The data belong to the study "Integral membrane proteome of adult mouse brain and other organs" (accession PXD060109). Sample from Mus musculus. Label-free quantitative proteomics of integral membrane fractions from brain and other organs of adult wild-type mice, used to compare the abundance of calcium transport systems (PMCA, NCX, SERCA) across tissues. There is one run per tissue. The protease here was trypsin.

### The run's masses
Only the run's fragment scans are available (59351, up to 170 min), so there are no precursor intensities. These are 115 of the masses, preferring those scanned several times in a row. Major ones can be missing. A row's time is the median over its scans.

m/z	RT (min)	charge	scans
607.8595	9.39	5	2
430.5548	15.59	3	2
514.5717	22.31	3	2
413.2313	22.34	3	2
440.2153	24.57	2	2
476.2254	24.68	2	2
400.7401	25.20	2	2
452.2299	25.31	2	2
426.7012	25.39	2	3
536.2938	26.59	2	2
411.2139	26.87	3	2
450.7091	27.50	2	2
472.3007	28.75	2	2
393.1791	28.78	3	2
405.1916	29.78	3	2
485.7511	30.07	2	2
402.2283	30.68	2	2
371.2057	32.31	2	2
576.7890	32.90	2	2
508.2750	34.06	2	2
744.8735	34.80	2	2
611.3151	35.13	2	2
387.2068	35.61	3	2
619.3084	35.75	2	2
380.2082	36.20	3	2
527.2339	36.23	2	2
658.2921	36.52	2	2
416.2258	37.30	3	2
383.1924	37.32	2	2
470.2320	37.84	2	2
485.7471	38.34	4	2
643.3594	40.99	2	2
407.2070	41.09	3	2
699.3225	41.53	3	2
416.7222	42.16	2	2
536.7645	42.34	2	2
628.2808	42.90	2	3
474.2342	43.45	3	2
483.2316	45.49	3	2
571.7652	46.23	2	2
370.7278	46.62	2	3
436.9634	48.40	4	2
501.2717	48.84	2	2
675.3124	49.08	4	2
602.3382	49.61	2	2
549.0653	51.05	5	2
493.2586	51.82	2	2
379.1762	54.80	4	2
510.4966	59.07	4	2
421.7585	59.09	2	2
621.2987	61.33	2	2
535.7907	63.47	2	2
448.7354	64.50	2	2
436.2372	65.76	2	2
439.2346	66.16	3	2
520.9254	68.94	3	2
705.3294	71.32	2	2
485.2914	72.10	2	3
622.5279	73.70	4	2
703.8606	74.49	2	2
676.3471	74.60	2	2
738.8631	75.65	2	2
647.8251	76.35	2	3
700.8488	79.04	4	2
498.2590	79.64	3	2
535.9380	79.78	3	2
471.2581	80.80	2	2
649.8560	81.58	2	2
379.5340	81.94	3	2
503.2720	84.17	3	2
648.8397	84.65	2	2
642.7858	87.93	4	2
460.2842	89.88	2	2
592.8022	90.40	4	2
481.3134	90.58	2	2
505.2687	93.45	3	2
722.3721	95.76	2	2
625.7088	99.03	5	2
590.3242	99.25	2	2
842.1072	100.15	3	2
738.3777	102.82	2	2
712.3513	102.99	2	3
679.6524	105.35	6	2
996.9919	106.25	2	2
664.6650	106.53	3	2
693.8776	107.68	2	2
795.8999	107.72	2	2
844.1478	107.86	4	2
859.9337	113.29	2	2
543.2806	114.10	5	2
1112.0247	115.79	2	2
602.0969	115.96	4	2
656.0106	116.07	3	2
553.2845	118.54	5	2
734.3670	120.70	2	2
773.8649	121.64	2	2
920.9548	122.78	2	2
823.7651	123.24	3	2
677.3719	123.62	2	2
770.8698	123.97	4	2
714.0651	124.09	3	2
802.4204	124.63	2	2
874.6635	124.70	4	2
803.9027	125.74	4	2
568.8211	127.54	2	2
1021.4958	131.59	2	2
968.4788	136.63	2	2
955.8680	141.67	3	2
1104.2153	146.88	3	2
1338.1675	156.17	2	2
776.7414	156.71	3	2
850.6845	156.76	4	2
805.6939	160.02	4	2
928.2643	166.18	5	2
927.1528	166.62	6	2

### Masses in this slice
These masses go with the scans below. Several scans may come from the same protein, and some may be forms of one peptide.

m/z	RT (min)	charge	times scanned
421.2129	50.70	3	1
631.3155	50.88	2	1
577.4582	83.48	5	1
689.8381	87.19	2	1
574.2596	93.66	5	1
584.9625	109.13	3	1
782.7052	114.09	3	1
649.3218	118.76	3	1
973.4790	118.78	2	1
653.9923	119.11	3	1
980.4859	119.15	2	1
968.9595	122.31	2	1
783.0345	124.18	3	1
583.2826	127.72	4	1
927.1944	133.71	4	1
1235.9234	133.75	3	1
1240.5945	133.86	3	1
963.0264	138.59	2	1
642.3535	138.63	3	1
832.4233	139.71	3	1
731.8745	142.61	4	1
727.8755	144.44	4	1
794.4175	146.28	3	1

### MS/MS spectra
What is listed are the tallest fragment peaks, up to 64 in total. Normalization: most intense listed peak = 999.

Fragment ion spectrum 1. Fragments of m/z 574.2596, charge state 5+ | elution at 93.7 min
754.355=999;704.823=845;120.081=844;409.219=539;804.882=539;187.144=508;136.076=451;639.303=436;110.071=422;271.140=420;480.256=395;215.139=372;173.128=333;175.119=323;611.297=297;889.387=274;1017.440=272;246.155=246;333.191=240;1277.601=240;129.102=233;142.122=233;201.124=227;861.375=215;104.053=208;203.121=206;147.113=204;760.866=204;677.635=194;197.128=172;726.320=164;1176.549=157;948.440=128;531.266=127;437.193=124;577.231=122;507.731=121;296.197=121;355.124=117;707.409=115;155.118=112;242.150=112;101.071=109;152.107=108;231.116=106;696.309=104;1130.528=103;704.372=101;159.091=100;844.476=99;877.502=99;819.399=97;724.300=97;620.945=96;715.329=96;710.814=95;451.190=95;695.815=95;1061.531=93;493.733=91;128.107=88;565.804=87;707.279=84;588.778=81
Interpretation: VTM[+15.9949]DNFLTAHHEMGHIQYDMAYAR (secure)
Protein: Angiotensin-converting enzyme 2 (Ace2, Q8R0I0)
Interpreted peaks: 175.119 = y1 | 246.155 = y2 | 409.219 = y3 | 480.256 = y4 | 611.297 = y5 | 726.320 = y6 | 889.387 = y7 | 1017.440 = y8 | 1130.528 = y9 | 861.375 = y14 2+ | 677.635 = y17 3+ | 715.329 = y18 3+ | 201.124 = b2 | 577.231 = b5 | 724.300 = b6 | 173.128 = a2 | 242.150 = internal IQ | 101.071 = immonium Q | 104.053 = immonium M | 110.071 = immonium H | 120.081 = immonium F | 136.076 = immonium Y
Probable second peptide in the scan: LTVMTDLEDKNEWK (3+), giving 147.113 = y1 | 215.139 = b2 | 333.191 = y2 | 704.372 = y5 | 819.399 = y6 | 948.440 = y7 | 1061.531 = y8 | 1176.549 = y9 | 1277.601 = y10

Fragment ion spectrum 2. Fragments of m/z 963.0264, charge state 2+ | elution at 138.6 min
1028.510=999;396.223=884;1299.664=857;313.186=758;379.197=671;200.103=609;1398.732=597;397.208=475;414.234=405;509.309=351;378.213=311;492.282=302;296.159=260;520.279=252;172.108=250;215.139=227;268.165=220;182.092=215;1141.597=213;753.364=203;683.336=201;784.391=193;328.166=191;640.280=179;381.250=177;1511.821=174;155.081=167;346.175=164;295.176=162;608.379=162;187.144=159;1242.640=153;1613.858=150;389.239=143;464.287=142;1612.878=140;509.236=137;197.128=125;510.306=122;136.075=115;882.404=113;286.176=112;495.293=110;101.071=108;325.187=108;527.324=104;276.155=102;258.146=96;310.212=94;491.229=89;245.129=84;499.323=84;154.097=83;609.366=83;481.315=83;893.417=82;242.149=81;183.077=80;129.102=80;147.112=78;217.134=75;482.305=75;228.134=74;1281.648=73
Interpretation: QALTIVGTLPFTYMLEK (secure)
Protein: Angiotensin-converting enzyme 2 (Ace2, Q8R0I0)
Interpreted peaks: 147.112 = y1 | 276.155 = y2 | 389.239 = y3 | 520.279 = y4 | 683.336 = y5 | 784.391 = y6 | 1028.510 = y8 | 1141.597 = y9 | 1242.640 = y10 | 1299.664 = y11 | 1398.732 = y12 | 1511.821 = y13 | 200.103 = b2 | 313.186 = b3 | 414.234 = b4 | 129.102 = y1-H2O | 258.146 = y2-H2O | 1281.648 = y11-H2O | 182.092 = b2-H2O | 183.077 = b2-NH3 | 295.176 = b3-H2O | 296.159 = b3-NH3 | 396.223 = b4-H2O | 397.208 = b4-NH3 | 509.309 = b5-H2O | 608.379 = b6-H2O | 609.366 = b6-NH3 | 101.071 = a1 | 172.108 = a2 | 187.144 = internal LT-CO | 197.128 = internal LT-H2O | 215.139 = internal LT | 217.134 = internal PF-CO | 245.129 = internal PF | 268.165 = internal ALT-H2O | 286.176 = internal ALT | 328.166 = internal PFT-H2O | 346.175 = internal PFT | 509.236 = internal PFTY | 640.280 = internal PFTYM | 753.364 = internal PFTYML | 136.075 = immonium Y

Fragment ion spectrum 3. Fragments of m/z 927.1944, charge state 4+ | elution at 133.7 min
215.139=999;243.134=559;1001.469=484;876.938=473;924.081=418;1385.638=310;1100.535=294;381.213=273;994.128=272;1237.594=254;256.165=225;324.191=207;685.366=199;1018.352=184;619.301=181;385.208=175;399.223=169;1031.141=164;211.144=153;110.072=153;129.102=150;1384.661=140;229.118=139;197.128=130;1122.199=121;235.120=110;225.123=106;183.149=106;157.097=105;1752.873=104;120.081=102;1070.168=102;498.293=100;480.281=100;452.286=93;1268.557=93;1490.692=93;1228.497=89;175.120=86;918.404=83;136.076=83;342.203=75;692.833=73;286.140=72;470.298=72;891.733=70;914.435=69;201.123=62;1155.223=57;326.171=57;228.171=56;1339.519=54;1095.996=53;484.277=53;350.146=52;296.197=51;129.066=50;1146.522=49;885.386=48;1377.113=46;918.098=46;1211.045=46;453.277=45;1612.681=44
Interpretation: EIVGVVEPLPHDETYC[+57.0215]DPASLFHVSNDYSFIR (secure)
Protein: Angiotensin-converting enzyme 2 (Ace2, Q8R0I0)
Interpreted peaks: 175.120 = y1 | 685.366 = y5 | 914.435 = y7 | 1001.469 = y8 | 1100.535 = y9 | 1237.594 = y10 | 619.301 = y10 2+ | 1384.661 = y11 | 692.833 = y11 2+ | 1752.873 = y15 | 876.938 = y15 2+ | 1095.996 = y18 2+ | 1146.522 = y19 2+ | 1211.045 = y20 2+ | 1268.557 = y21 2+ | 891.733 = y22 3+ | 924.081 = y23 3+ | 1490.692 = y25 2+ | 994.128 = y25 3+ | 1070.168 = y27 3+ | 1122.199 = y29 3+ | 1155.223 = y30 3+ | 243.134 = b2 | 342.203 = b3 | 399.223 = b4 | 498.293 = b5 | 1377.113 = y23-NH3 2+ | 225.123 = b2-H2O | 324.191 = b3-H2O | 381.213 = b4-H2O | 480.281 = b5-H2O | 215.139 = a2 | 470.298 = a5 | 129.102 = internal VG-CO | 157.097 = internal VG | 183.149 = internal PL-CO | 201.123 = internal SL | 211.144 = internal PL | 229.118 = internal VE | 235.120 = internal PH | 256.165 = internal VGV | 326.171 = internal VEP | 350.146 = internal PHD | 385.208 = internal GVVE | 110.072 = immonium H | 120.081 = immonium F | 136.076 = immonium Y

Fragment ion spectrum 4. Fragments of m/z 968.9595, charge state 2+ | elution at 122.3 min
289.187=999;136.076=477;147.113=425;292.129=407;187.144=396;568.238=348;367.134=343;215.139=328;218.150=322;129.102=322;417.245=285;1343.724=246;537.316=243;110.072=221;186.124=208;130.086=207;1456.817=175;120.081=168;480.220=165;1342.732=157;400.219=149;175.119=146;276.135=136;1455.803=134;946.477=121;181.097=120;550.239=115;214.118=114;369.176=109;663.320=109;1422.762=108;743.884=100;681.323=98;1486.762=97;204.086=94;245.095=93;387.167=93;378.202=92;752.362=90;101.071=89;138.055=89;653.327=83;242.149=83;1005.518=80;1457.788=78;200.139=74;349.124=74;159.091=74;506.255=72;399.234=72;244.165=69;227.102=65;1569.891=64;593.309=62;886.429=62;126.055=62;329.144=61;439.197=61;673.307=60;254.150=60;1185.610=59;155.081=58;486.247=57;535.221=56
Interpretation: TIYQFQFQEALC[+47.9847]QAAK (probable)
Protein: Angiotensin-converting enzyme 2 (Ace2, Q8R0I0)
Interpreted peaks: 147.113 = y1 | 218.150 = y2 | 289.187 = y3 | 417.245 = y4 | 568.238 = y5 | 681.323 = y6 | 752.362 = y7 | 215.139 = b2 | 378.202 = b3 | 506.255 = b4 | 653.327 = b5 | 129.102 = y1-H2O | 130.086 = y1-NH3 | 200.139 = y2-H2O | 399.234 = y4-H2O | 400.219 = y4-NH3 | 187.144 = a2 | 276.135 = internal QF | 292.129 = internal YQ | 329.144 = internal QEA | 439.197 = internal YQF | 101.071 = immonium Q | 120.081 = immonium F | 136.076 = immonium Y

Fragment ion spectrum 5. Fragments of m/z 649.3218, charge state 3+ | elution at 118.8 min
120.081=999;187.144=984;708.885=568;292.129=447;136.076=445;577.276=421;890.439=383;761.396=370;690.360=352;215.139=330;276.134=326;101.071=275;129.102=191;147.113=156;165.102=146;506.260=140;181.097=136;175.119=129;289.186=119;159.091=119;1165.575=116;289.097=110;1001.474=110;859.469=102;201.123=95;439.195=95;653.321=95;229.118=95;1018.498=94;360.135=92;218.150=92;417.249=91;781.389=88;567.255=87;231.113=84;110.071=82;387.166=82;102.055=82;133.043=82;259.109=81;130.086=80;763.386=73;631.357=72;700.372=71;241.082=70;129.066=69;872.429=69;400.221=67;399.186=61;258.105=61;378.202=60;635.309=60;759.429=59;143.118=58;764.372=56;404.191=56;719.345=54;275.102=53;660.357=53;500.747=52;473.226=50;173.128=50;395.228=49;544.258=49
Against scan 4, this peptide measures about 9.04 Da heavier. Recurring here: that scan's b2, b3, b4, y1, y2, y3 and y4. Moved by the same mass: that scan's y5 to 577.276, y6 to 690.360, y7 to 761.396.
Interpretation: TIYQFQFQEALC[+57.0215]QAAK (secure)
Protein: Angiotensin-converting enzyme 2 (Ace2, Q8R0I0)
Interpreted peaks: 147.113 = y1 | 218.150 = y2 | 289.186 = y3 | 417.249 = y4 | 577.276 = y5 | 690.360 = y6 | 761.396 = y7 | 890.439 = y8 | 1018.498 = y9 | 1165.575 = y10 | 215.139 = b2 | 378.202 = b3 | 506.260 = b4 | 781.389 = b6 | 129.102 = y1-H2O | 130.086 = y1-NH3 | 201.123 = y2-NH3 | 400.221 = y4-NH3 | 872.429 = y8-H2O | 1001.474 = y9-NH3 | 500.747 = y9-H2O 2+ | 187.144 = a2 | 276.134 = internal QF | 289.097 = internal C[+57.0215]Q | 292.129 = internal YQ | 360.135 = internal C[+57.0215]QA | 404.191 = internal QFQ | 439.195 = internal YQF | 567.255 = internal YQFQ | 101.071 = immonium Q | 102.055 = immonium E | 120.081 = immonium F | 133.043 = immonium C(cam) | 136.076 = immonium Y

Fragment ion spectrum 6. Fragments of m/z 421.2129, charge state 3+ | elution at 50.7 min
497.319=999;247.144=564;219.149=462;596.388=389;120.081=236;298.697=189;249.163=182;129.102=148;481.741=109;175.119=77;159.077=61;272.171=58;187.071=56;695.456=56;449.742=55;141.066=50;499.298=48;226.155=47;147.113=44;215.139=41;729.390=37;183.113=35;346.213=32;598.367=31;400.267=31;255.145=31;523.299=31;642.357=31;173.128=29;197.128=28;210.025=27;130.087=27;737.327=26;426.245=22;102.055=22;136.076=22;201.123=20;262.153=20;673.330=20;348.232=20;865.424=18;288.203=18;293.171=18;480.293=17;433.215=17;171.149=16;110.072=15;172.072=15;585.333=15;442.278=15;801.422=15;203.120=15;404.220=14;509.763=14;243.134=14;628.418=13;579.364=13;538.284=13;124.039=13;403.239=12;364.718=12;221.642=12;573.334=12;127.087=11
Interpretation: GEIPKEQWM[+15.9949]K (probable)
Protein: Angiotensin-converting enzyme 2 (Ace2, Q8R0I0)
Interpreted peaks: 147.113 = y1 | 737.327 = y5 | 865.424 = y6 | 433.215 = y6 2+ | 481.741 = y7 2+ | 538.284 = y8 2+ | 187.071 = b2 | 129.102 = y1-H2O | 130.087 = y1-NH3 | 673.330 = y5-CH4SO | 801.422 = y6-CH4SO | 449.742 = y7-CH4SO 2+ | 159.077 = a2 | 102.055 = immonium E
Probable second peptide in the scan: FVVPKPR (2+), giving 175.119 = y1 | 247.144 = b2 | 272.171 = y2 | 346.213 = b3 | 400.267 = y3 | 497.319 = y4 | 596.388 = y5 | 695.456 = y6

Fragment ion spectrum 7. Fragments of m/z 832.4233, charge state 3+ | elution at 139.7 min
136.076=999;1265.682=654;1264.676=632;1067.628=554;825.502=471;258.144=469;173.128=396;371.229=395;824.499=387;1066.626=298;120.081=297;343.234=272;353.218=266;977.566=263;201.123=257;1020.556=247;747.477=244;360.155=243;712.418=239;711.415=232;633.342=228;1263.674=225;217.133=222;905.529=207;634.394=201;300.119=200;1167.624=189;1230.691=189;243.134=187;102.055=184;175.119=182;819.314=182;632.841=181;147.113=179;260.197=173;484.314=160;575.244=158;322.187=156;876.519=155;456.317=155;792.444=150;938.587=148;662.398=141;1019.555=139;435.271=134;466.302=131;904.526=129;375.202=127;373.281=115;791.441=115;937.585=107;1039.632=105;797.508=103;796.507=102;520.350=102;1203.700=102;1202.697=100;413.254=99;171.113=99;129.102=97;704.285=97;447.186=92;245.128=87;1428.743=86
Interpretation: SIGLLPSDFQEDSETEINFLLK (secure)
Protein: Angiotensin-converting enzyme 2 (Ace2, Q8R0I0)
Interpreted peaks: 147.113 = y1 | 260.197 = y2 | 373.281 = y3 | 520.350 = y4 | 634.394 = y5 | 747.477 = y6 | 876.519 = y7 | 977.566 = y8 | 201.123 = b2 | 258.144 = b3 | 371.229 = b4 | 484.314 = b5 | 129.102 = y1-H2O | 353.218 = b4-H2O | 466.302 = b5-H2O | 173.128 = a2 | 343.234 = a4 | 456.317 = a5 | 300.119 = internal PSD | 375.202 = internal INF | 447.186 = internal PSDF | 575.244 = internal PSDFQ | 704.285 = internal PSDFQE | 102.055 = immonium E | 120.081 = immonium F
Probable second peptide in the scan: VRVPTTGIIEYPFDLENIIFR (3+), giving 175.119 = y1 | 322.187 = y2 | 435.271 = y3 | 662.398 = y5 | 711.415 = b7 | 791.441 = y6 | 824.499 = b8 | 904.526 = y7 | 937.585 = b9 | 1019.555 = y8 | 1066.626 = b10 | 1263.674 = y10

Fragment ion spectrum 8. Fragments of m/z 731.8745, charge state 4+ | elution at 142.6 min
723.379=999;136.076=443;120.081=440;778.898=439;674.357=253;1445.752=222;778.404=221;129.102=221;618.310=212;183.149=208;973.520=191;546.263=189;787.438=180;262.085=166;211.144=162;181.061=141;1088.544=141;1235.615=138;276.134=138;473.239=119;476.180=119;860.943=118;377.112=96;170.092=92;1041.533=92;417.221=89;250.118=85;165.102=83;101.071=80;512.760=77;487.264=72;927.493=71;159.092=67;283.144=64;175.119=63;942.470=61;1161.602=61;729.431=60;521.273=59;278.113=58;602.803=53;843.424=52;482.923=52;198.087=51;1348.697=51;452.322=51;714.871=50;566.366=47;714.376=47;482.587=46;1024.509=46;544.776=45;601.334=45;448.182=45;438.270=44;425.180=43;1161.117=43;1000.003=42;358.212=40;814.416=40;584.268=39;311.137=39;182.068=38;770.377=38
Interpretation: NM[+15.9949]DVKPLLNYFQPLFDWLKEQNR (secure)
Protein: Angiotensin-converting enzyme 2 (Ace2, Q8R0I0)
Interpreted peaks: 175.119 = y1 | 417.221 = y3 | 546.263 = y4 | 674.357 = y5 | 787.438 = y6 | 973.520 = y7 | 487.264 = y7 2+ | 1088.544 = y8 | 544.776 = y8 2+ | 1235.615 = y9 | 618.310 = y9 2+ | 1348.697 = y10 | 1445.752 = y11 | 723.379 = y11 2+ | 482.587 = y11 3+ | 860.943 = y13 2+ | 942.470 = y14 2+ | 262.085 = b2 | 377.112 = b3 | 476.180 = b4 | 814.416 = b7 | 927.493 = b8 | 1041.533 = b9 | 521.273 = b9 2+ | 602.803 = b10 2+ | 714.376 = y11-H2O 2+ | 714.871 = y11-NH3 2+ | 778.404 = y12-H2O 2+ | 778.898 = y12-NH3 2+ | 198.087 = b2-CH4SO | 1024.509 = b9-NH3 | 512.760 = b9-NH3 2+ | 448.182 = a4 | 183.149 = internal PL-CO | 211.144 = internal PL | 250.118 = internal NY-CO | 276.134 = internal FQ | 278.113 = internal NY | 283.144 = internal YF-CO | 311.137 = internal YF | 358.212 = internal PLF | 425.180 = internal NYF | 438.270 = internal PLLN | 452.322 = internal KPLL | 473.239 = internal PLFD | 601.334 = internal PLLNY | 101.071 = immonium Q | 120.081 = immonium F | 136.076 = immonium Y | 159.092 = immonium W | 482.923 = y11 3+ 13C

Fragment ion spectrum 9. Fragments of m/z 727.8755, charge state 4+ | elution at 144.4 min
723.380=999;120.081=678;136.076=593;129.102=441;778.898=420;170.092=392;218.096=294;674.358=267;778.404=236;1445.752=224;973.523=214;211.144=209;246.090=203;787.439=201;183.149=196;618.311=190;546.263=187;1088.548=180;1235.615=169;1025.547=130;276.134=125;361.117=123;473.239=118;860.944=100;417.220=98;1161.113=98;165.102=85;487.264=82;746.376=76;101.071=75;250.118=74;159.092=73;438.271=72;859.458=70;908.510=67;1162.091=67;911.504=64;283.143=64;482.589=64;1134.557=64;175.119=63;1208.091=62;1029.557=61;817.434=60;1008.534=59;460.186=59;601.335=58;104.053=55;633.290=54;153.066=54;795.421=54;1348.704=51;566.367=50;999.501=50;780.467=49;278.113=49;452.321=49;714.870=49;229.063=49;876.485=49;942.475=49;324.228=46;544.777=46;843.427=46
Against scan 8, this peptide measures about 16.00 Da lighter. Recurring here: that scan's y9, y9 2+, y10, y11, y11 2+, y11 3+, y13 2+ and y14 2+. Moved by the same mass: that scan's b2 to 246.090, b3 to 361.117, b4 to 460.186, b8 to 911.504, b9 to 1025.547.
Interpretation: NMDVKPLLNYFQPLFDWLKEQNR (secure)
Protein: Angiotensin-converting enzyme 2 (Ace2, Q8R0I0)
Interpreted peaks: 175.119 = y1 | 417.220 = y3 | 546.263 = y4 | 674.358 = y5 | 787.439 = y6 | 973.523 = y7 | 487.264 = y7 2+ | 1088.548 = y8 | 544.777 = y8 2+ | 1235.615 = y9 | 618.311 = y9 2+ | 1348.704 = y10 | 1445.752 = y11 | 723.380 = y11 2+ | 482.589 = y11 3+ | 860.944 = y13 2+ | 942.475 = y14 2+ | 999.501 = y15 2+ | 1161.113 = y18 2+ | 246.090 = b2 | 361.117 = b3 | 460.186 = b4 | 911.504 = b8 | 1025.547 = b9 | 714.870 = y11-NH3 2+ | 778.404 = y12-H2O 2+ | 778.898 = y12-NH3 2+ | 229.063 = b2-NH3 | 218.096 = a2 | 183.149 = internal PL-CO | 211.144 = internal PL | 250.118 = internal NY-CO | 276.134 = internal FQ | 278.113 = internal NY | 324.228 = internal PLL | 438.271 = internal PLLN | 452.321 = internal KPLL | 473.239 = internal PLFD | 601.335 = internal PLLNY | 101.071 = immonium Q | 104.053 = immonium M | 120.081 = immonium F | 136.076 = immonium Y | 159.092 = immonium W

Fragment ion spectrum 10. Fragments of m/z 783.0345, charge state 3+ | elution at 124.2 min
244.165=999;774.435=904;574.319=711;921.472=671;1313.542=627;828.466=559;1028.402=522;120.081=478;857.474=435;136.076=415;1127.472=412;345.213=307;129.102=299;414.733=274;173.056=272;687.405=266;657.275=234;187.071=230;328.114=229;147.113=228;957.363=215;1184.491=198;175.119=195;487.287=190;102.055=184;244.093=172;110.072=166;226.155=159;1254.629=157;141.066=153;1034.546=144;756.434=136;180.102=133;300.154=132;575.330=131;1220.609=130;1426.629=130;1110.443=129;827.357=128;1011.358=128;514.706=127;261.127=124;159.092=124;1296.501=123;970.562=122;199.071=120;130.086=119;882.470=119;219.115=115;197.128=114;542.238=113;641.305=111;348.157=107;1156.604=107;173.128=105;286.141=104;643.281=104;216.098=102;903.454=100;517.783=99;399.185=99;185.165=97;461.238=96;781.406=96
Interpretation: N[+0.9840]GANEGFHEAVGEIM[+15.9949]SLSAATPK (probable)
Protein: Angiotensin-converting enzyme 2 (Ace2, Q8R0I0)
Interpreted peaks: 147.113 = y1 | 244.165 = y2 | 345.213 = y3 | 487.287 = y5 | 574.319 = y6 | 687.405 = y7 | 774.435 = y8 | 921.472 = y9 | 461.238 = y9 2+ | 1034.546 = y10 | 517.783 = y10 2+ | 1220.609 = y12 | 173.056 = b2 | 244.093 = b3 | 957.363 = b9 | 1028.402 = b10 | 514.706 = b10 2+ | 1127.472 = b11 | 1184.491 = b12 | 1313.542 = b13 | 657.275 = b13 2+ | 1426.629 = b14 | 129.102 = y1-H2O | 130.086 = y1-NH3 | 226.155 = y2-H2O | 756.434 = y8-H2O | 857.474 = y9-CH4SO | 903.454 = y9-H2O | 970.562 = y10-CH4SO | 1110.443 = b11-NH3 | 1296.501 = b13-NH3 | 216.098 = a3 | 187.071 = internal EG | 261.127 = internal IM[+15.9949] | 286.141 = internal VGE | 300.154 = internal EAV | 348.157 = internal IM[+15.9949]S | 102.055 = immonium E | 110.072 = immonium H | 120.081 = immonium F

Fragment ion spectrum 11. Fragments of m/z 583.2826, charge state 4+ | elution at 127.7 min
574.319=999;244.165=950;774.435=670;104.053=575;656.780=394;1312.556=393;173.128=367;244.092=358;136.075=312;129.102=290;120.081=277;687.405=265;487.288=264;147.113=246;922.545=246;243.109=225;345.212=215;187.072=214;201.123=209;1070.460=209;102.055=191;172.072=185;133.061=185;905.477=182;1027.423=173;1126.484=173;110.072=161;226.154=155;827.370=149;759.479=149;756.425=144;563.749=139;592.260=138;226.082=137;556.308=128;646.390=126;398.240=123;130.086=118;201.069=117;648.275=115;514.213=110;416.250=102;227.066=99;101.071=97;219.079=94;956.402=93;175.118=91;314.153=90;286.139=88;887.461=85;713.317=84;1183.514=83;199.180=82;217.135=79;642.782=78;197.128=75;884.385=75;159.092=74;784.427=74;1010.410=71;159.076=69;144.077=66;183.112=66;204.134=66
Against scan 10, this peptide measures about 16.98 Da lighter. Recurring here: that scan's y1, y2, y3, y5, y6, y7 and y8.
Interpretation: NGANEGFHEAVGEIMSLSAATPK (secure)
Protein: Angiotensin-converting enzyme 2 (Ace2, Q8R0I0)
Interpreted peaks: 147.113 = y1 | 244.165 = y2 | 345.212 = y3 | 416.250 = y4 | 487.288 = y5 | 574.319 = y6 | 687.405 = y7 | 774.435 = y8 | 905.477 = y9 | 172.072 = b2 | 243.109 = b3 | 1027.423 = b10 | 514.213 = b10 2+ | 1126.484 = b11 | 563.749 = b11 2+ | 1183.514 = b12 | 592.260 = b12 2+ | 1312.556 = b13 | 656.780 = b13 2+ | 713.317 = b14 2+ | 129.102 = y1-H2O | 130.086 = y1-NH3 | 226.154 = y2-H2O | 398.240 = y4-H2O | 556.308 = y6-H2O | 756.425 = y8-H2O | 887.461 = y9-H2O | 226.082 = b3-NH3 | 144.077 = a2 | 159.076 = internal SA | 173.128 = internal SL-CO | 183.112 = internal SL-H2O | 187.072 = internal EG | 201.069 = internal MS-H2O | 201.123 = internal SL | 219.079 = internal MS | 244.092 = internal NE | 286.139 = internal VGE | 102.055 = immonium E | 104.053 = immonium M | 110.072 = immonium H | 120.081 = immonium F

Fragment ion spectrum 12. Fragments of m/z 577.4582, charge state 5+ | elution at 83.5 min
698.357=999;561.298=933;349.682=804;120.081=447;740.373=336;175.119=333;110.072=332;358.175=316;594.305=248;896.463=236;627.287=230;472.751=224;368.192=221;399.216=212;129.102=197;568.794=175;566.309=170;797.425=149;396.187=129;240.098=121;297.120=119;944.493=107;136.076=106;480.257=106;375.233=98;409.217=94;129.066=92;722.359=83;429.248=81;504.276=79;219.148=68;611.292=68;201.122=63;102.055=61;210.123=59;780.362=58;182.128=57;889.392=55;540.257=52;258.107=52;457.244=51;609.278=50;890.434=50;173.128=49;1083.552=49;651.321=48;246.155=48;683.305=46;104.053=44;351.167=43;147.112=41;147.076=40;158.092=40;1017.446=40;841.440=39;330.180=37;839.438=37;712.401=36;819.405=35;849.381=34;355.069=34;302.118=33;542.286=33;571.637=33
Against scan 1, this peptide measures about 15.99 Da heavier. Shared peaks include scan 1's b2, y1, y2, y3, y4, y5, y7 and y8.
Interpretation: VTM[+15.9949]DNFLTAHHEM[+15.9949]GHIQYDMAYAR (probable)
Protein: Angiotensin-converting enzyme 2 (Ace2, Q8R0I0)
Interpreted peaks: 175.119 = y1 | 246.155 = y2 | 409.217 = y3 | 480.257 = y4 | 611.292 = y5 | 889.392 = y7 | 1017.446 = y8 | 201.122 = b2 | 158.092 = y1-NH3 | 173.128 = a2 | 102.055 = immonium E | 104.053 = immonium M | 110.072 = immonium H | 120.081 = immonium F | 136.076 = immonium Y

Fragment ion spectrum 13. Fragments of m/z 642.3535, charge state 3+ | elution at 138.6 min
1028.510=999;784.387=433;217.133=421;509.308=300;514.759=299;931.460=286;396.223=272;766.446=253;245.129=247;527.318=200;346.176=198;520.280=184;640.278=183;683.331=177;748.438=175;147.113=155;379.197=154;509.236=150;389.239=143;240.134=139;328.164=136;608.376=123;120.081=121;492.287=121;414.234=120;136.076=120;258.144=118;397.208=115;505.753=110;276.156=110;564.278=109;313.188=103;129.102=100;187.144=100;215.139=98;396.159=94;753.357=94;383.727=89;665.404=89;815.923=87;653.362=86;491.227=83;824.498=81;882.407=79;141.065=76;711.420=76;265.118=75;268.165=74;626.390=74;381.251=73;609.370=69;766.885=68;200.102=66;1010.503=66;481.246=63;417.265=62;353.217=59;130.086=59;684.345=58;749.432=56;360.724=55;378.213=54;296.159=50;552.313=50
Same neutral mass as scan 2, at another charge and at about the same time. Recurring here: that scan's b3, b4, y1, y2, y3, y4, y6 and y8.
Interpretation: QALTIVGTLPFTYMLEK (secure)
Protein: Angiotensin-converting enzyme 2 (Ace2, Q8R0I0)
Interpreted peaks: 147.113 = y1 | 276.156 = y2 | 389.239 = y3 | 520.280 = y4 | 784.387 = y6 | 931.460 = y7 | 1028.510 = y8 | 514.759 = y8 2+ | 200.102 = b2 | 313.188 = b3 | 414.234 = b4 | 527.318 = b5 | 626.390 = b6 | 129.102 = y1-H2O | 130.086 = y1-NH3 | 258.144 = y2-H2O | 1010.503 = y8-H2O | 505.753 = y8-H2O 2+ | 296.159 = b3-NH3 | 396.223 = b4-H2O | 397.208 = b4-NH3 | 509.308 = b5-H2O | 608.376 = b6-H2O | 665.404 = b7-H2O | 766.446 = b8-H2O | 187.144 = internal LT-CO | 215.139 = internal LT | 217.133 = internal PF-CO | 245.129 = internal PF | 265.118 = internal TY | 328.164 = internal PFT-H2O | 346.176 = internal PFT | 396.159 = internal TYM | 509.236 = internal PFTY | 640.278 = internal PFTYM | 753.357 = internal PFTYML | 120.081 = immonium F | 136.076 = immonium Y

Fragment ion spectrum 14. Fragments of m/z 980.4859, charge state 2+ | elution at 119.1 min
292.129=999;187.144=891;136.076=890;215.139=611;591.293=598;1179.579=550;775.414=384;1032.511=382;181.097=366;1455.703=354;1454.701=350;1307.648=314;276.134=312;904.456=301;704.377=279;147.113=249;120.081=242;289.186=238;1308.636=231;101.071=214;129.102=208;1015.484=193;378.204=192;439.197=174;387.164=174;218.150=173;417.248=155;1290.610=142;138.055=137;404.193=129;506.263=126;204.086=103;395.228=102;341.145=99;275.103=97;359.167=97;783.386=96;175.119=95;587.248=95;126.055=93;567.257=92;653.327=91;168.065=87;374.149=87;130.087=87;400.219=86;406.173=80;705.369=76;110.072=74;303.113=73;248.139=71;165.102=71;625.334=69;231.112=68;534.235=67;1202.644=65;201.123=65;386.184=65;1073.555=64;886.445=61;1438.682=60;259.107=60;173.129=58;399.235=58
Relative to scan 5, the neutral mass is about 14.01 Da heavier. Shared peaks include scan 5's b2, b3, b4, y1, y2, y3 and y4. Moved by the same mass: that scan's y5 to 591.293, y6 to 704.377, y7 to 775.414, y8 to 904.456, y9 to 1032.511.
Interpretation: TIYQFQFQEALC[+71.0371]QAAK (probable)
Protein: Angiotensin-converting enzyme 2 (Ace2, Q8R0I0)
Interpreted peaks: 147.113 = y1 | 218.150 = y2 | 289.186 = y3 | 417.248 = y4 | 591.293 = y5 | 704.377 = y6 | 775.414 = y7 | 904.456 = y8 | 1032.511 = y9 | 1179.579 = y10 | 1307.648 = y11 | 1454.701 = y12 | 215.139 = b2 | 378.204 = b3 | 506.263 = b4 | 653.327 = b5 | 129.102 = y1-H2O | 130.087 = y1-NH3 | 201.123 = y2-NH3 | 399.235 = y4-H2O | 400.219 = y4-NH3 | 886.445 = y8-H2O | 1015.484 = y9-NH3 | 1290.610 = y11-NH3 | 783.386 = y13-NH3 2+ | 187.144 = a2 | 625.334 = a5 | 248.139 = internal QF-CO | 276.134 = internal QF | 292.129 = internal YQ | 303.113 = internal C[+71.0371]Q | 374.149 = internal C[+71.0371]QA | 404.193 = internal QFQ | 439.197 = internal YQF | 567.257 = internal YQFQ | 101.071 = immonium Q | 120.081 = immonium F | 136.076 = immonium Y | 1455.703 = y12 13C

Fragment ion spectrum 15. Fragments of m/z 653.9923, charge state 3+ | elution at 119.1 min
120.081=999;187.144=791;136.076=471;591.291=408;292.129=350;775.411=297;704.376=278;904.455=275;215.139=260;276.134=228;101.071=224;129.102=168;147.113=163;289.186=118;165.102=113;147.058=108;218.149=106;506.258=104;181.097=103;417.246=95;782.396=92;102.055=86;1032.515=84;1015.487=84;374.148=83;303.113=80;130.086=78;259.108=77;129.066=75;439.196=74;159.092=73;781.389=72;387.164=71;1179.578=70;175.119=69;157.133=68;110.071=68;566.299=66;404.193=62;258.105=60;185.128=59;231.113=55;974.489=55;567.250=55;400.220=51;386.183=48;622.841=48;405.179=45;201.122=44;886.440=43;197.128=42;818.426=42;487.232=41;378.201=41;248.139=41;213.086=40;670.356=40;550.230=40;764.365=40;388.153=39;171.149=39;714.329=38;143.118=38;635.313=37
Same neutral mass as scan 14, in a different charge state and at about the same time. Shared peaks include that scan's y3, y4, y5, y6, y7, y8, y9 and y10.
Interpretation: TIYQFQFQEALC[+71.0371]QAAK (probable)
Protein: Angiotensin-converting enzyme 2 (Ace2, Q8R0I0)
Interpreted peaks: 147.113 = y1 | 218.149 = y2 | 289.186 = y3 | 417.246 = y4 | 591.291 = y5 | 704.376 = y6 | 775.411 = y7 | 904.455 = y8 | 1032.515 = y9 | 1179.578 = y10 | 215.139 = b2 | 378.201 = b3 | 506.258 = b4 | 781.389 = b6 | 129.102 = y1-H2O | 130.086 = y1-NH3 | 201.122 = y2-NH3 | 400.220 = y4-NH3 | 886.440 = y8-H2O | 1015.487 = y9-NH3 | 197.128 = b2-H2O | 635.313 = b5-H2O | 764.365 = b6-NH3 | 187.144 = a2 | 157.133 = internal AL-CO | 185.128 = internal AL | 248.139 = internal QF-CO | 276.134 = internal QF | 292.129 = internal YQ | 303.113 = internal C[+71.0371]Q | 374.148 = internal C[+71.0371]QA | 387.164 = internal FQE-H2O | 404.193 = internal QFQ | 405.179 = internal FQE | 439.196 = internal YQF | 487.232 = internal ALC[+71.0371]Q | 101.071 = immonium Q | 102.055 = immonium E | 120.081 = immonium F | 136.076 = immonium Y

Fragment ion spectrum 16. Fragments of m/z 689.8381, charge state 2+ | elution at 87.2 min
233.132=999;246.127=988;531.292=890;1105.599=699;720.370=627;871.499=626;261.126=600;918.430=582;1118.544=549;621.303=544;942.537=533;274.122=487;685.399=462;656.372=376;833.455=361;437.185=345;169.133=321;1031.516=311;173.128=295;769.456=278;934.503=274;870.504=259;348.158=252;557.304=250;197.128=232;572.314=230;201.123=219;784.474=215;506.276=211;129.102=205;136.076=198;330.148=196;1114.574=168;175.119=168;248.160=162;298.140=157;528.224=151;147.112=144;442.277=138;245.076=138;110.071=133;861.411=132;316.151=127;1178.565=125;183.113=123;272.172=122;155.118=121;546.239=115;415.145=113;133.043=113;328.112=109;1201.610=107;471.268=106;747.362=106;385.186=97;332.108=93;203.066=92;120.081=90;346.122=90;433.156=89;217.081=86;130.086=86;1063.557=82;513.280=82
Interpretation: M[+15.9949]LSLGNSEPWTK (secure)
Protein: Angiotensin-converting enzyme 2 (Ace2, Q8R0I0)
Interpreted peaks: 147.112 = y1 | 248.160 = y2 | 531.292 = y4 | 747.362 = y6 | 861.411 = y7 | 918.430 = y8 | 1031.516 = y9 | 1118.544 = y10 | 261.126 = b2 | 348.158 = b3 | 129.102 = y1-H2O | 130.086 = y1-NH3 | 513.280 = y4-H2O | 197.128 = b2-CH4SO | 330.148 = b3-H2O | 233.132 = a2 | 385.186 = internal PWT
Probable second peptide in the scan: C[+57.0215]LYASVLTAQPR (2+), giving 175.119 = y1 | 272.172 = y2 | 274.122 = b2 | 437.185 = b3 | 471.268 = y4 | 572.314 = y5 | 685.399 = y6 | 871.499 = y8 | 942.537 = y9 | 1105.599 = y10

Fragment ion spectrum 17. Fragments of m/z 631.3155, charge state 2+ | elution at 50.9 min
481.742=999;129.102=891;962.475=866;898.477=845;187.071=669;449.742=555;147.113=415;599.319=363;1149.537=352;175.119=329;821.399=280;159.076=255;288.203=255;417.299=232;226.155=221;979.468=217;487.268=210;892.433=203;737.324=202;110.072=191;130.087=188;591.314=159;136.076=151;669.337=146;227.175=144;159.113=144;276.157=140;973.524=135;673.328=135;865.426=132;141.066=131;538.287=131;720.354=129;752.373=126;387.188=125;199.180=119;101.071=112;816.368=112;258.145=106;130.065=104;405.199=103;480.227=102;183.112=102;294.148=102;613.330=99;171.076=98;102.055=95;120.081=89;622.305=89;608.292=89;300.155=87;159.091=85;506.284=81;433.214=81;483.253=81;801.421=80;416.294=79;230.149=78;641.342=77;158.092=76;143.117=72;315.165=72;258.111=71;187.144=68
The same neutral mass as scan 6, in a different charge state and at about the same time. Shared peaks include that scan's b2, y1, y5, y6, y6 2+, y7 2+ and y8 2+.
Interpretation: GEIPKEQWM[+15.9949]K (secure)
Protein: Angiotensin-converting enzyme 2 (Ace2, Q8R0I0)
Interpreted peaks: 147.113 = y1 | 294.148 = y2 | 480.227 = y3 | 608.292 = y4 | 737.324 = y5 | 865.426 = y6 | 433.214 = y6 2+ | 962.475 = y7 | 481.742 = y7 2+ | 538.287 = y8 2+ | 187.071 = b2 | 300.155 = b3 | 129.102 = y1-H2O | 130.087 = y1-NH3 | 230.149 = y2-CH4SO | 673.328 = y5-CH4SO | 801.421 = y6-CH4SO | 898.477 = y7-CH4SO | 449.742 = y7-CH4SO 2+ | 506.284 = y8-CH4SO 2+ | 159.076 = a2 | 599.319 = precursor-CH4SO 2+ | 622.305 = precursor-H2O 2+ | 483.253 = internal PKEQ | 669.337 = internal PKEQW | 816.368 = internal PKEQWM[+15.9949] | 101.071 = immonium Q | 102.055 = immonium E | 159.091 = immonium W

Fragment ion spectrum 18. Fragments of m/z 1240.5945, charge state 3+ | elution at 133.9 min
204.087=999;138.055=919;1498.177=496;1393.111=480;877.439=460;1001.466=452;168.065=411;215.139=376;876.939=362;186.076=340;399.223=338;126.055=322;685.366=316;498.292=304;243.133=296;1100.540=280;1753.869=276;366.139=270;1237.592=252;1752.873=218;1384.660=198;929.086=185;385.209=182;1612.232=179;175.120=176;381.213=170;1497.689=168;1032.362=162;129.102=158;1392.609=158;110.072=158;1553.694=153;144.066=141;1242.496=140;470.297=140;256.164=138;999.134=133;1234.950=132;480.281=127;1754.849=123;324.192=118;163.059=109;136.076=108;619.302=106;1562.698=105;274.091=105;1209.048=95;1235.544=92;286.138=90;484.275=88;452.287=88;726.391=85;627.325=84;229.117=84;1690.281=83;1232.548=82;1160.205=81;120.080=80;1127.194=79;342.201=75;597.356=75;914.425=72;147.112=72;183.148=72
Interpretation: no reliable match

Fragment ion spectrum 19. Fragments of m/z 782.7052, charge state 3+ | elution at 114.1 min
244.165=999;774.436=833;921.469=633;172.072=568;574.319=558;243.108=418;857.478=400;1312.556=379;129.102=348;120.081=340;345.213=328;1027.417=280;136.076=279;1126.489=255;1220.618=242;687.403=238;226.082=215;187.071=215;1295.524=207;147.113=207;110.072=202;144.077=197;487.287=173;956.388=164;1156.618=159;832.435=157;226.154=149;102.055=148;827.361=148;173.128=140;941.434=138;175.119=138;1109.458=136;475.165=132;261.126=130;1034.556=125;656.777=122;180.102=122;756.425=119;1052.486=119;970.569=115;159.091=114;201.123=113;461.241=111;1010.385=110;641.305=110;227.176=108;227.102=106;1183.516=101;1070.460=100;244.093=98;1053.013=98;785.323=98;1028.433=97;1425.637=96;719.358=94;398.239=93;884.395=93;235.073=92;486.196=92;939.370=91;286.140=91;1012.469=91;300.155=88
Compared with scan 10, the neutral mass is about 0.99 Da lighter. The peaks in common include that scan's y5, y6, y7, y8, y9, y9 2+, y10 and y12. Moved by the same mass: that scan's b2 to 172.072, b3 to 243.108, b9 to 956.388, b10 to 1027.417, b11 to 1126.489.
Interpretation: NGANEGFHEAVGEIM[+15.9949]SLSAATPK (secure)
Protein: Angiotensin-converting enzyme 2 (Ace2, Q8R0I0)
Interpreted peaks: 147.113 = y1 | 244.165 = y2 | 345.213 = y3 | 487.287 = y5 | 574.319 = y6 | 687.403 = y7 | 774.436 = y8 | 921.469 = y9 | 461.241 = y9 2+ | 1034.556 = y10 | 1220.618 = y12 | 172.072 = b2 | 243.108 = b3 | 486.196 = b5 | 956.388 = b9 | 1027.417 = b10 | 1126.489 = b11 | 1183.516 = b12 | 1312.556 = b13 | 656.777 = b13 2+ | 1425.637 = b14 | 129.102 = y1-H2O | 226.154 = y2-H2O | 398.239 = y4-H2O | 756.425 = y8-H2O | 857.478 = y9-CH4SO | 1156.618 = y12-CH4SO | 226.082 = b3-NH3 | 1109.458 = b11-NH3 | 1295.524 = b13-NH3 | 144.077 = a2 | 173.128 = internal SL-CO | 187.071 = internal EG | 201.123 = internal SL | 235.073 = internal M[+15.9949]S | 244.093 = internal NE | 261.126 = internal IM[+15.9949] | 286.140 = internal VGE | 300.155 = internal EAV | 102.055 = immonium E | 110.072 = immonium H | 120.081 = immonium F

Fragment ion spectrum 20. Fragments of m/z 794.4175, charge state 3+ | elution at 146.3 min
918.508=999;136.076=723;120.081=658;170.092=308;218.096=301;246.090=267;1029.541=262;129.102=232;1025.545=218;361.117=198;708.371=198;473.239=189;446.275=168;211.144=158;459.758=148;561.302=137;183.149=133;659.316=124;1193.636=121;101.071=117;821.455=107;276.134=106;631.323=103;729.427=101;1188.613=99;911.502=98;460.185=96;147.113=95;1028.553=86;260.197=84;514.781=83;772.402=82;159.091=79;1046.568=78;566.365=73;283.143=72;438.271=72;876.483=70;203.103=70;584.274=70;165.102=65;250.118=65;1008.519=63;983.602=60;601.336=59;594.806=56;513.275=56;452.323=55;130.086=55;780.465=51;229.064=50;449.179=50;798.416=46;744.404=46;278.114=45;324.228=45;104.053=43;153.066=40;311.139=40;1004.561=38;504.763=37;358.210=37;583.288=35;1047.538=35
Against scan 9, this peptide measures about 527.24 Da lighter. Shared peaks include scan 9's b2, b3, b4, b8 and b9. Moved by the same mass: scan 9's y5 to 147.113 (y1 here), y6 to 260.197 (y2 here), y7 to 446.275 (y3 here), y8 to 561.302 (y4 here), y9 to 708.371 (y5 here).
Interpretation: NMDVKPLLNYFQPLFDWLK (secure)
Protein: Angiotensin-converting enzyme 2 (Ace2, Q8R0I0)
Interpreted peaks: 147.113 = y1 | 260.197 = y2 | 446.275 = y3 | 561.302 = y4 | 708.371 = y5 | 821.455 = y6 | 918.508 = y7 | 459.758 = y7 2+ | 1046.568 = y8 | 1193.636 = y9 | 246.090 = b2 | 361.117 = b3 | 460.185 = b4 | 798.416 = b7 | 911.502 = b8 | 1025.545 = b9 | 513.275 = b9 2+ | 1188.613 = b10 | 594.806 = b10 2+ | 129.102 = y1-H2O | 130.086 = y1-NH3 | 1028.553 = y8-H2O | 1029.541 = y8-NH3 | 514.781 = y8-H2O 2+ | 229.064 = b2-NH3 | 1008.519 = b9-NH3 | 504.763 = b9-NH3 2+ | 218.096 = a2 | 183.149 = internal PL-CO | 211.144 = internal PL | 250.118 = internal NY-CO | 276.134 = internal FQ | 278.114 = internal NY | 283.143 = internal YF-CO | 311.139 = internal YF | 324.228 = internal PLL | 358.210 = internal PLF | 438.271 = internal PLLN | 449.179 = internal FDW | 452.323 = internal KPLL | 473.239 = internal PLFD | 601.336 = internal PLLNY | 659.316 = internal PLFDW | 772.402 = internal PLFDWL | 101.071 = immonium Q | 104.053 = immonium M | 120.081 = immonium F | 136.076 = immonium Y | 159.091 = immonium W

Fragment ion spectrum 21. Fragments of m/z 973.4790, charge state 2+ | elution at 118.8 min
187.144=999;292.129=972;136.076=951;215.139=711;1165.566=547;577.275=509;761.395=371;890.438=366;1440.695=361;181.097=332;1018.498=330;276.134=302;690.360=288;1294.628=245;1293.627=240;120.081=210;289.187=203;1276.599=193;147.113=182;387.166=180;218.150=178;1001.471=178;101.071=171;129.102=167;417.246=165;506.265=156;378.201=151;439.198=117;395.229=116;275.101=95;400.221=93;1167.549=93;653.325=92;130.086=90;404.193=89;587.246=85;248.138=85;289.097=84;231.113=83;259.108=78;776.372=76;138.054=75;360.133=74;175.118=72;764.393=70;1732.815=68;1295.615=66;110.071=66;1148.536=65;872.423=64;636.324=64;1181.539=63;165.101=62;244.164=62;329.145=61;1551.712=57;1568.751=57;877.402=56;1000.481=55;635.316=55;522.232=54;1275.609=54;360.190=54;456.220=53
Same neutral mass as scan 5, at another charge and at about the same time. Recurring here: that scan's y3, y4, y5, y6, y7, y8, y9 and y10.
Interpretation: TIYQFQFQEALC[+57.0215]QAAK (secure)
Protein: Angiotensin-converting enzyme 2 (Ace2, Q8R0I0)
Interpreted peaks: 147.113 = y1 | 218.150 = y2 | 289.187 = y3 | 417.246 = y4 | 577.275 = y5 | 690.360 = y6 | 761.395 = y7 | 890.438 = y8 | 1018.498 = y9 | 1165.566 = y10 | 1293.627 = y11 | 1440.695 = y12 | 1568.751 = y13 | 215.139 = b2 | 378.201 = b3 | 506.265 = b4 | 653.325 = b5 | 129.102 = y1-H2O | 130.086 = y1-NH3 | 400.221 = y4-NH3 | 872.423 = y8-H2O | 1000.481 = y9-H2O | 1001.471 = y9-NH3 | 1148.536 = y10-NH3 | 1275.609 = y11-H2O | 1276.599 = y11-NH3 | 1551.712 = y13-NH3 | 776.372 = y13-NH3 2+ | 360.190 = b3-H2O | 635.316 = b5-H2O | 1167.549 = b9-H2O | 187.144 = a2 | 248.138 = internal QF-CO | 276.134 = internal QF | 289.097 = internal C[+57.0215]Q | 292.129 = internal YQ | 329.145 = internal QEA | 360.133 = internal C[+57.0215]QA | 404.193 = internal QFQ | 439.198 = internal YQF | 101.071 = immonium Q | 120.081 = immonium F | 136.076 = immonium Y | 1294.628 = y11 13C

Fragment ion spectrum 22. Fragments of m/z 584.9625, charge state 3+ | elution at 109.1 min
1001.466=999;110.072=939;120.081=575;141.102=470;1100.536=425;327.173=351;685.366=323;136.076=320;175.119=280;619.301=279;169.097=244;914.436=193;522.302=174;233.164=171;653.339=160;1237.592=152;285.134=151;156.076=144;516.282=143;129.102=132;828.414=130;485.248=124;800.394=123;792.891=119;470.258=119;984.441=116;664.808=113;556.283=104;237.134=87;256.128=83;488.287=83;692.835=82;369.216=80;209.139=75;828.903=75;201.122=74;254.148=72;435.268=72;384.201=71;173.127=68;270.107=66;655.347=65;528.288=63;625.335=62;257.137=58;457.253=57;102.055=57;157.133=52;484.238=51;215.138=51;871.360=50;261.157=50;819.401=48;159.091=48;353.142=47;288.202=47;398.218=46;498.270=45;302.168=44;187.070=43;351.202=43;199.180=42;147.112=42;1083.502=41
Compared with scan 3, this peptide measures about 1952.88 Da lighter. Shared peaks include that scan's y1, y5, y7, y8, y9, y10, y10 2+ and y11 2+.
Interpretation: PASLFHVSNDYSFIR (secure)
Protein: Angiotensin-converting enzyme 2 (Ace2, Q8R0I0)
Interpreted peaks: 175.119 = y1 | 288.202 = y2 | 435.268 = y3 | 522.302 = y4 | 685.366 = y5 | 800.394 = y6 | 914.436 = y7 | 1001.466 = y8 | 1100.536 = y9 | 1237.592 = y10 | 619.301 = y10 2+ | 692.835 = y11 2+ | 792.891 = y13 2+ | 828.414 = y14 2+ | 169.097 = b2 | 256.128 = b3 | 369.216 = b4 | 516.282 = b5 | 653.339 = b6 | 327.173 = b6 2+ | 984.441 = y8-NH3 | 1083.502 = y9-NH3 | 819.401 = y14-H2O 2+ | 351.202 = b4-H2O | 498.270 = b5-H2O | 141.102 = a2 | 488.287 = a5 | 173.127 = internal SL-CO | 201.122 = internal SL | 209.139 = internal HV-CO | 237.134 = internal HV | 257.137 = internal FH-CO | 285.134 = internal FH | 384.201 = internal FHV | 398.218 = internal LFH | 485.248 = internal SLFH | 110.072 = immonium H | 120.081 = immonium F | 136.076 = immonium Y

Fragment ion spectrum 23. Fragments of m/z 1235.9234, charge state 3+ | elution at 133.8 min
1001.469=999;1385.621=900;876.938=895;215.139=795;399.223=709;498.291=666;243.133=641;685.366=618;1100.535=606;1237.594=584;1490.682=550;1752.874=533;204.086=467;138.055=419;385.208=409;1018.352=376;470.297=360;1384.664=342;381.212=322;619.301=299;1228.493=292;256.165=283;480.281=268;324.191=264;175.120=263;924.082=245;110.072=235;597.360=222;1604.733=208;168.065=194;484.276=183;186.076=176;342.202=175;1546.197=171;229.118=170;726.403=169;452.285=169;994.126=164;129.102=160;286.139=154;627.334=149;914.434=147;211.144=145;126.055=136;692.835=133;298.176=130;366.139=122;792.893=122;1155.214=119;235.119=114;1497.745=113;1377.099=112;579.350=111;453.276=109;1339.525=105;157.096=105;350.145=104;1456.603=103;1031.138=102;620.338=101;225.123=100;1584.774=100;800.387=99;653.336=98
The same neutral mass as scan 3, in a different charge state and at about the same time. The peaks in common include that scan's y10, y10 2+, y11, y11 2+, y15, y15 2+, y25 2+ and y30 3+.
Interpretation: EIVGVVEPLPHDETYC[+57.0215]DPASLFHVSNDYSFIR (secure)
Protein: Angiotensin-converting enzyme 2 (Ace2, Q8R0I0)
Interpreted peaks: 175.120 = y1 | 685.366 = y5 | 800.387 = y6 | 914.434 = y7 | 1001.469 = y8 | 1100.535 = y9 | 1237.594 = y10 | 619.301 = y10 2+ | 1384.664 = y11 | 692.835 = y11 2+ | 1497.745 = y12 | 1584.774 = y13 | 792.893 = y13 2+ | 1752.874 = y15 | 876.938 = y15 2+ | 1385.621 = y23 2+ | 1490.682 = y25 2+ | 1604.733 = y27 2+ | 1155.214 = y30 3+ | 243.133 = b2 | 342.202 = b3 | 399.223 = b4 | 498.291 = b5 | 597.360 = b6 | 726.403 = b7 | 1377.099 = y23-NH3 2+ | 1546.197 = y26-H2O 2+ | 225.123 = b2-H2O | 324.191 = b3-H2O | 381.212 = b4-H2O | 480.281 = b5-H2O | 579.350 = b6-H2O | 215.139 = a2 | 470.297 = a5 | 129.102 = internal VG-CO | 157.096 = internal VG | 211.144 = internal PL | 229.118 = internal VE | 235.119 = internal PH | 256.165 = internal VGV | 350.145 = internal PHD | 385.208 = internal GVVE | 653.336 = internal PASLFH | 110.072 = immonium H

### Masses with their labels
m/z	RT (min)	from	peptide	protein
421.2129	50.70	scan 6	GEIPKEQWM[+15.9949]K	Ace2
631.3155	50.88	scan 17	GEIPKEQWM[+15.9949]K	Ace2
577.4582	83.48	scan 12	VTM[+15.9949]DNFLTAHHEM[+15.9949]GHIQYDMAYAR	Ace2
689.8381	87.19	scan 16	M[+15.9949]LSLGNSEPWTK	Ace2
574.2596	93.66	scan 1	VTM[+15.9949]DNFLTAHHEMGHIQYDMAYAR	Ace2
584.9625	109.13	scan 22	PASLFHVSNDYSFIR	Ace2
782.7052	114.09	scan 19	NGANEGFHEAVGEIM[+15.9949]SLSAATPK	Ace2
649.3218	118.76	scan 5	TIYQFQFQEALC[+57.0215]QAAK	Ace2
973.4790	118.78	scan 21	TIYQFQFQEALC[+57.0215]QAAK	Ace2
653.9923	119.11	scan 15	TIYQFQFQEALC[+71.0371]QAAK	Ace2
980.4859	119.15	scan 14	TIYQFQFQEALC[+71.0371]QAAK	Ace2
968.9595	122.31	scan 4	TIYQFQFQEALC[+47.9847]QAAK	Ace2
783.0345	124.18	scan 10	N[+0.9840]GANEGFHEAVGEIM[+15.9949]SLSAATPK	Ace2
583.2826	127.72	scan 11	NGANEGFHEAVGEIMSLSAATPK	Ace2
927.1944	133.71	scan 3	EIVGVVEPLPHDETYC[+57.0215]DPASLFHVSNDYSFIR	Ace2
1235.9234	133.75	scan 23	EIVGVVEPLPHDETYC[+57.0215]DPASLFHVSNDYSFIR	Ace2
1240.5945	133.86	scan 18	not assigned	-
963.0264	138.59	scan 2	QALTIVGTLPFTYMLEK	Ace2
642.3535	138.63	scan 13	QALTIVGTLPFTYMLEK	Ace2
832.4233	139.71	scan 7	SIGLLPSDFQEDSETEINFLLK	Ace2
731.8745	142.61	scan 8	NM[+15.9949]DVKPLLNYFQPLFDWLKEQNR	Ace2
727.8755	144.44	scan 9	NMDVKPLLNYFQPLFDWLKEQNR	Ace2
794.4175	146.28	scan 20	NMDVKPLLNYFQPLFDWLK	Ace2

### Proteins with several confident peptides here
- Scans 1, 2, 3, 4, 5, 6, 7, 8, 9, 10, 11, 12, 13, 14, 15, 16, 17, 19, 20, 21, 22 and 23: 11 peptides of Angiotensin-converting enzyme 2 (Ace2, Q8R0I0). These scans cover residues 364-387, 394-416, 420-458, 466-475, 483-514, 519-534, 557-568 and 578-600 of its 805 residues.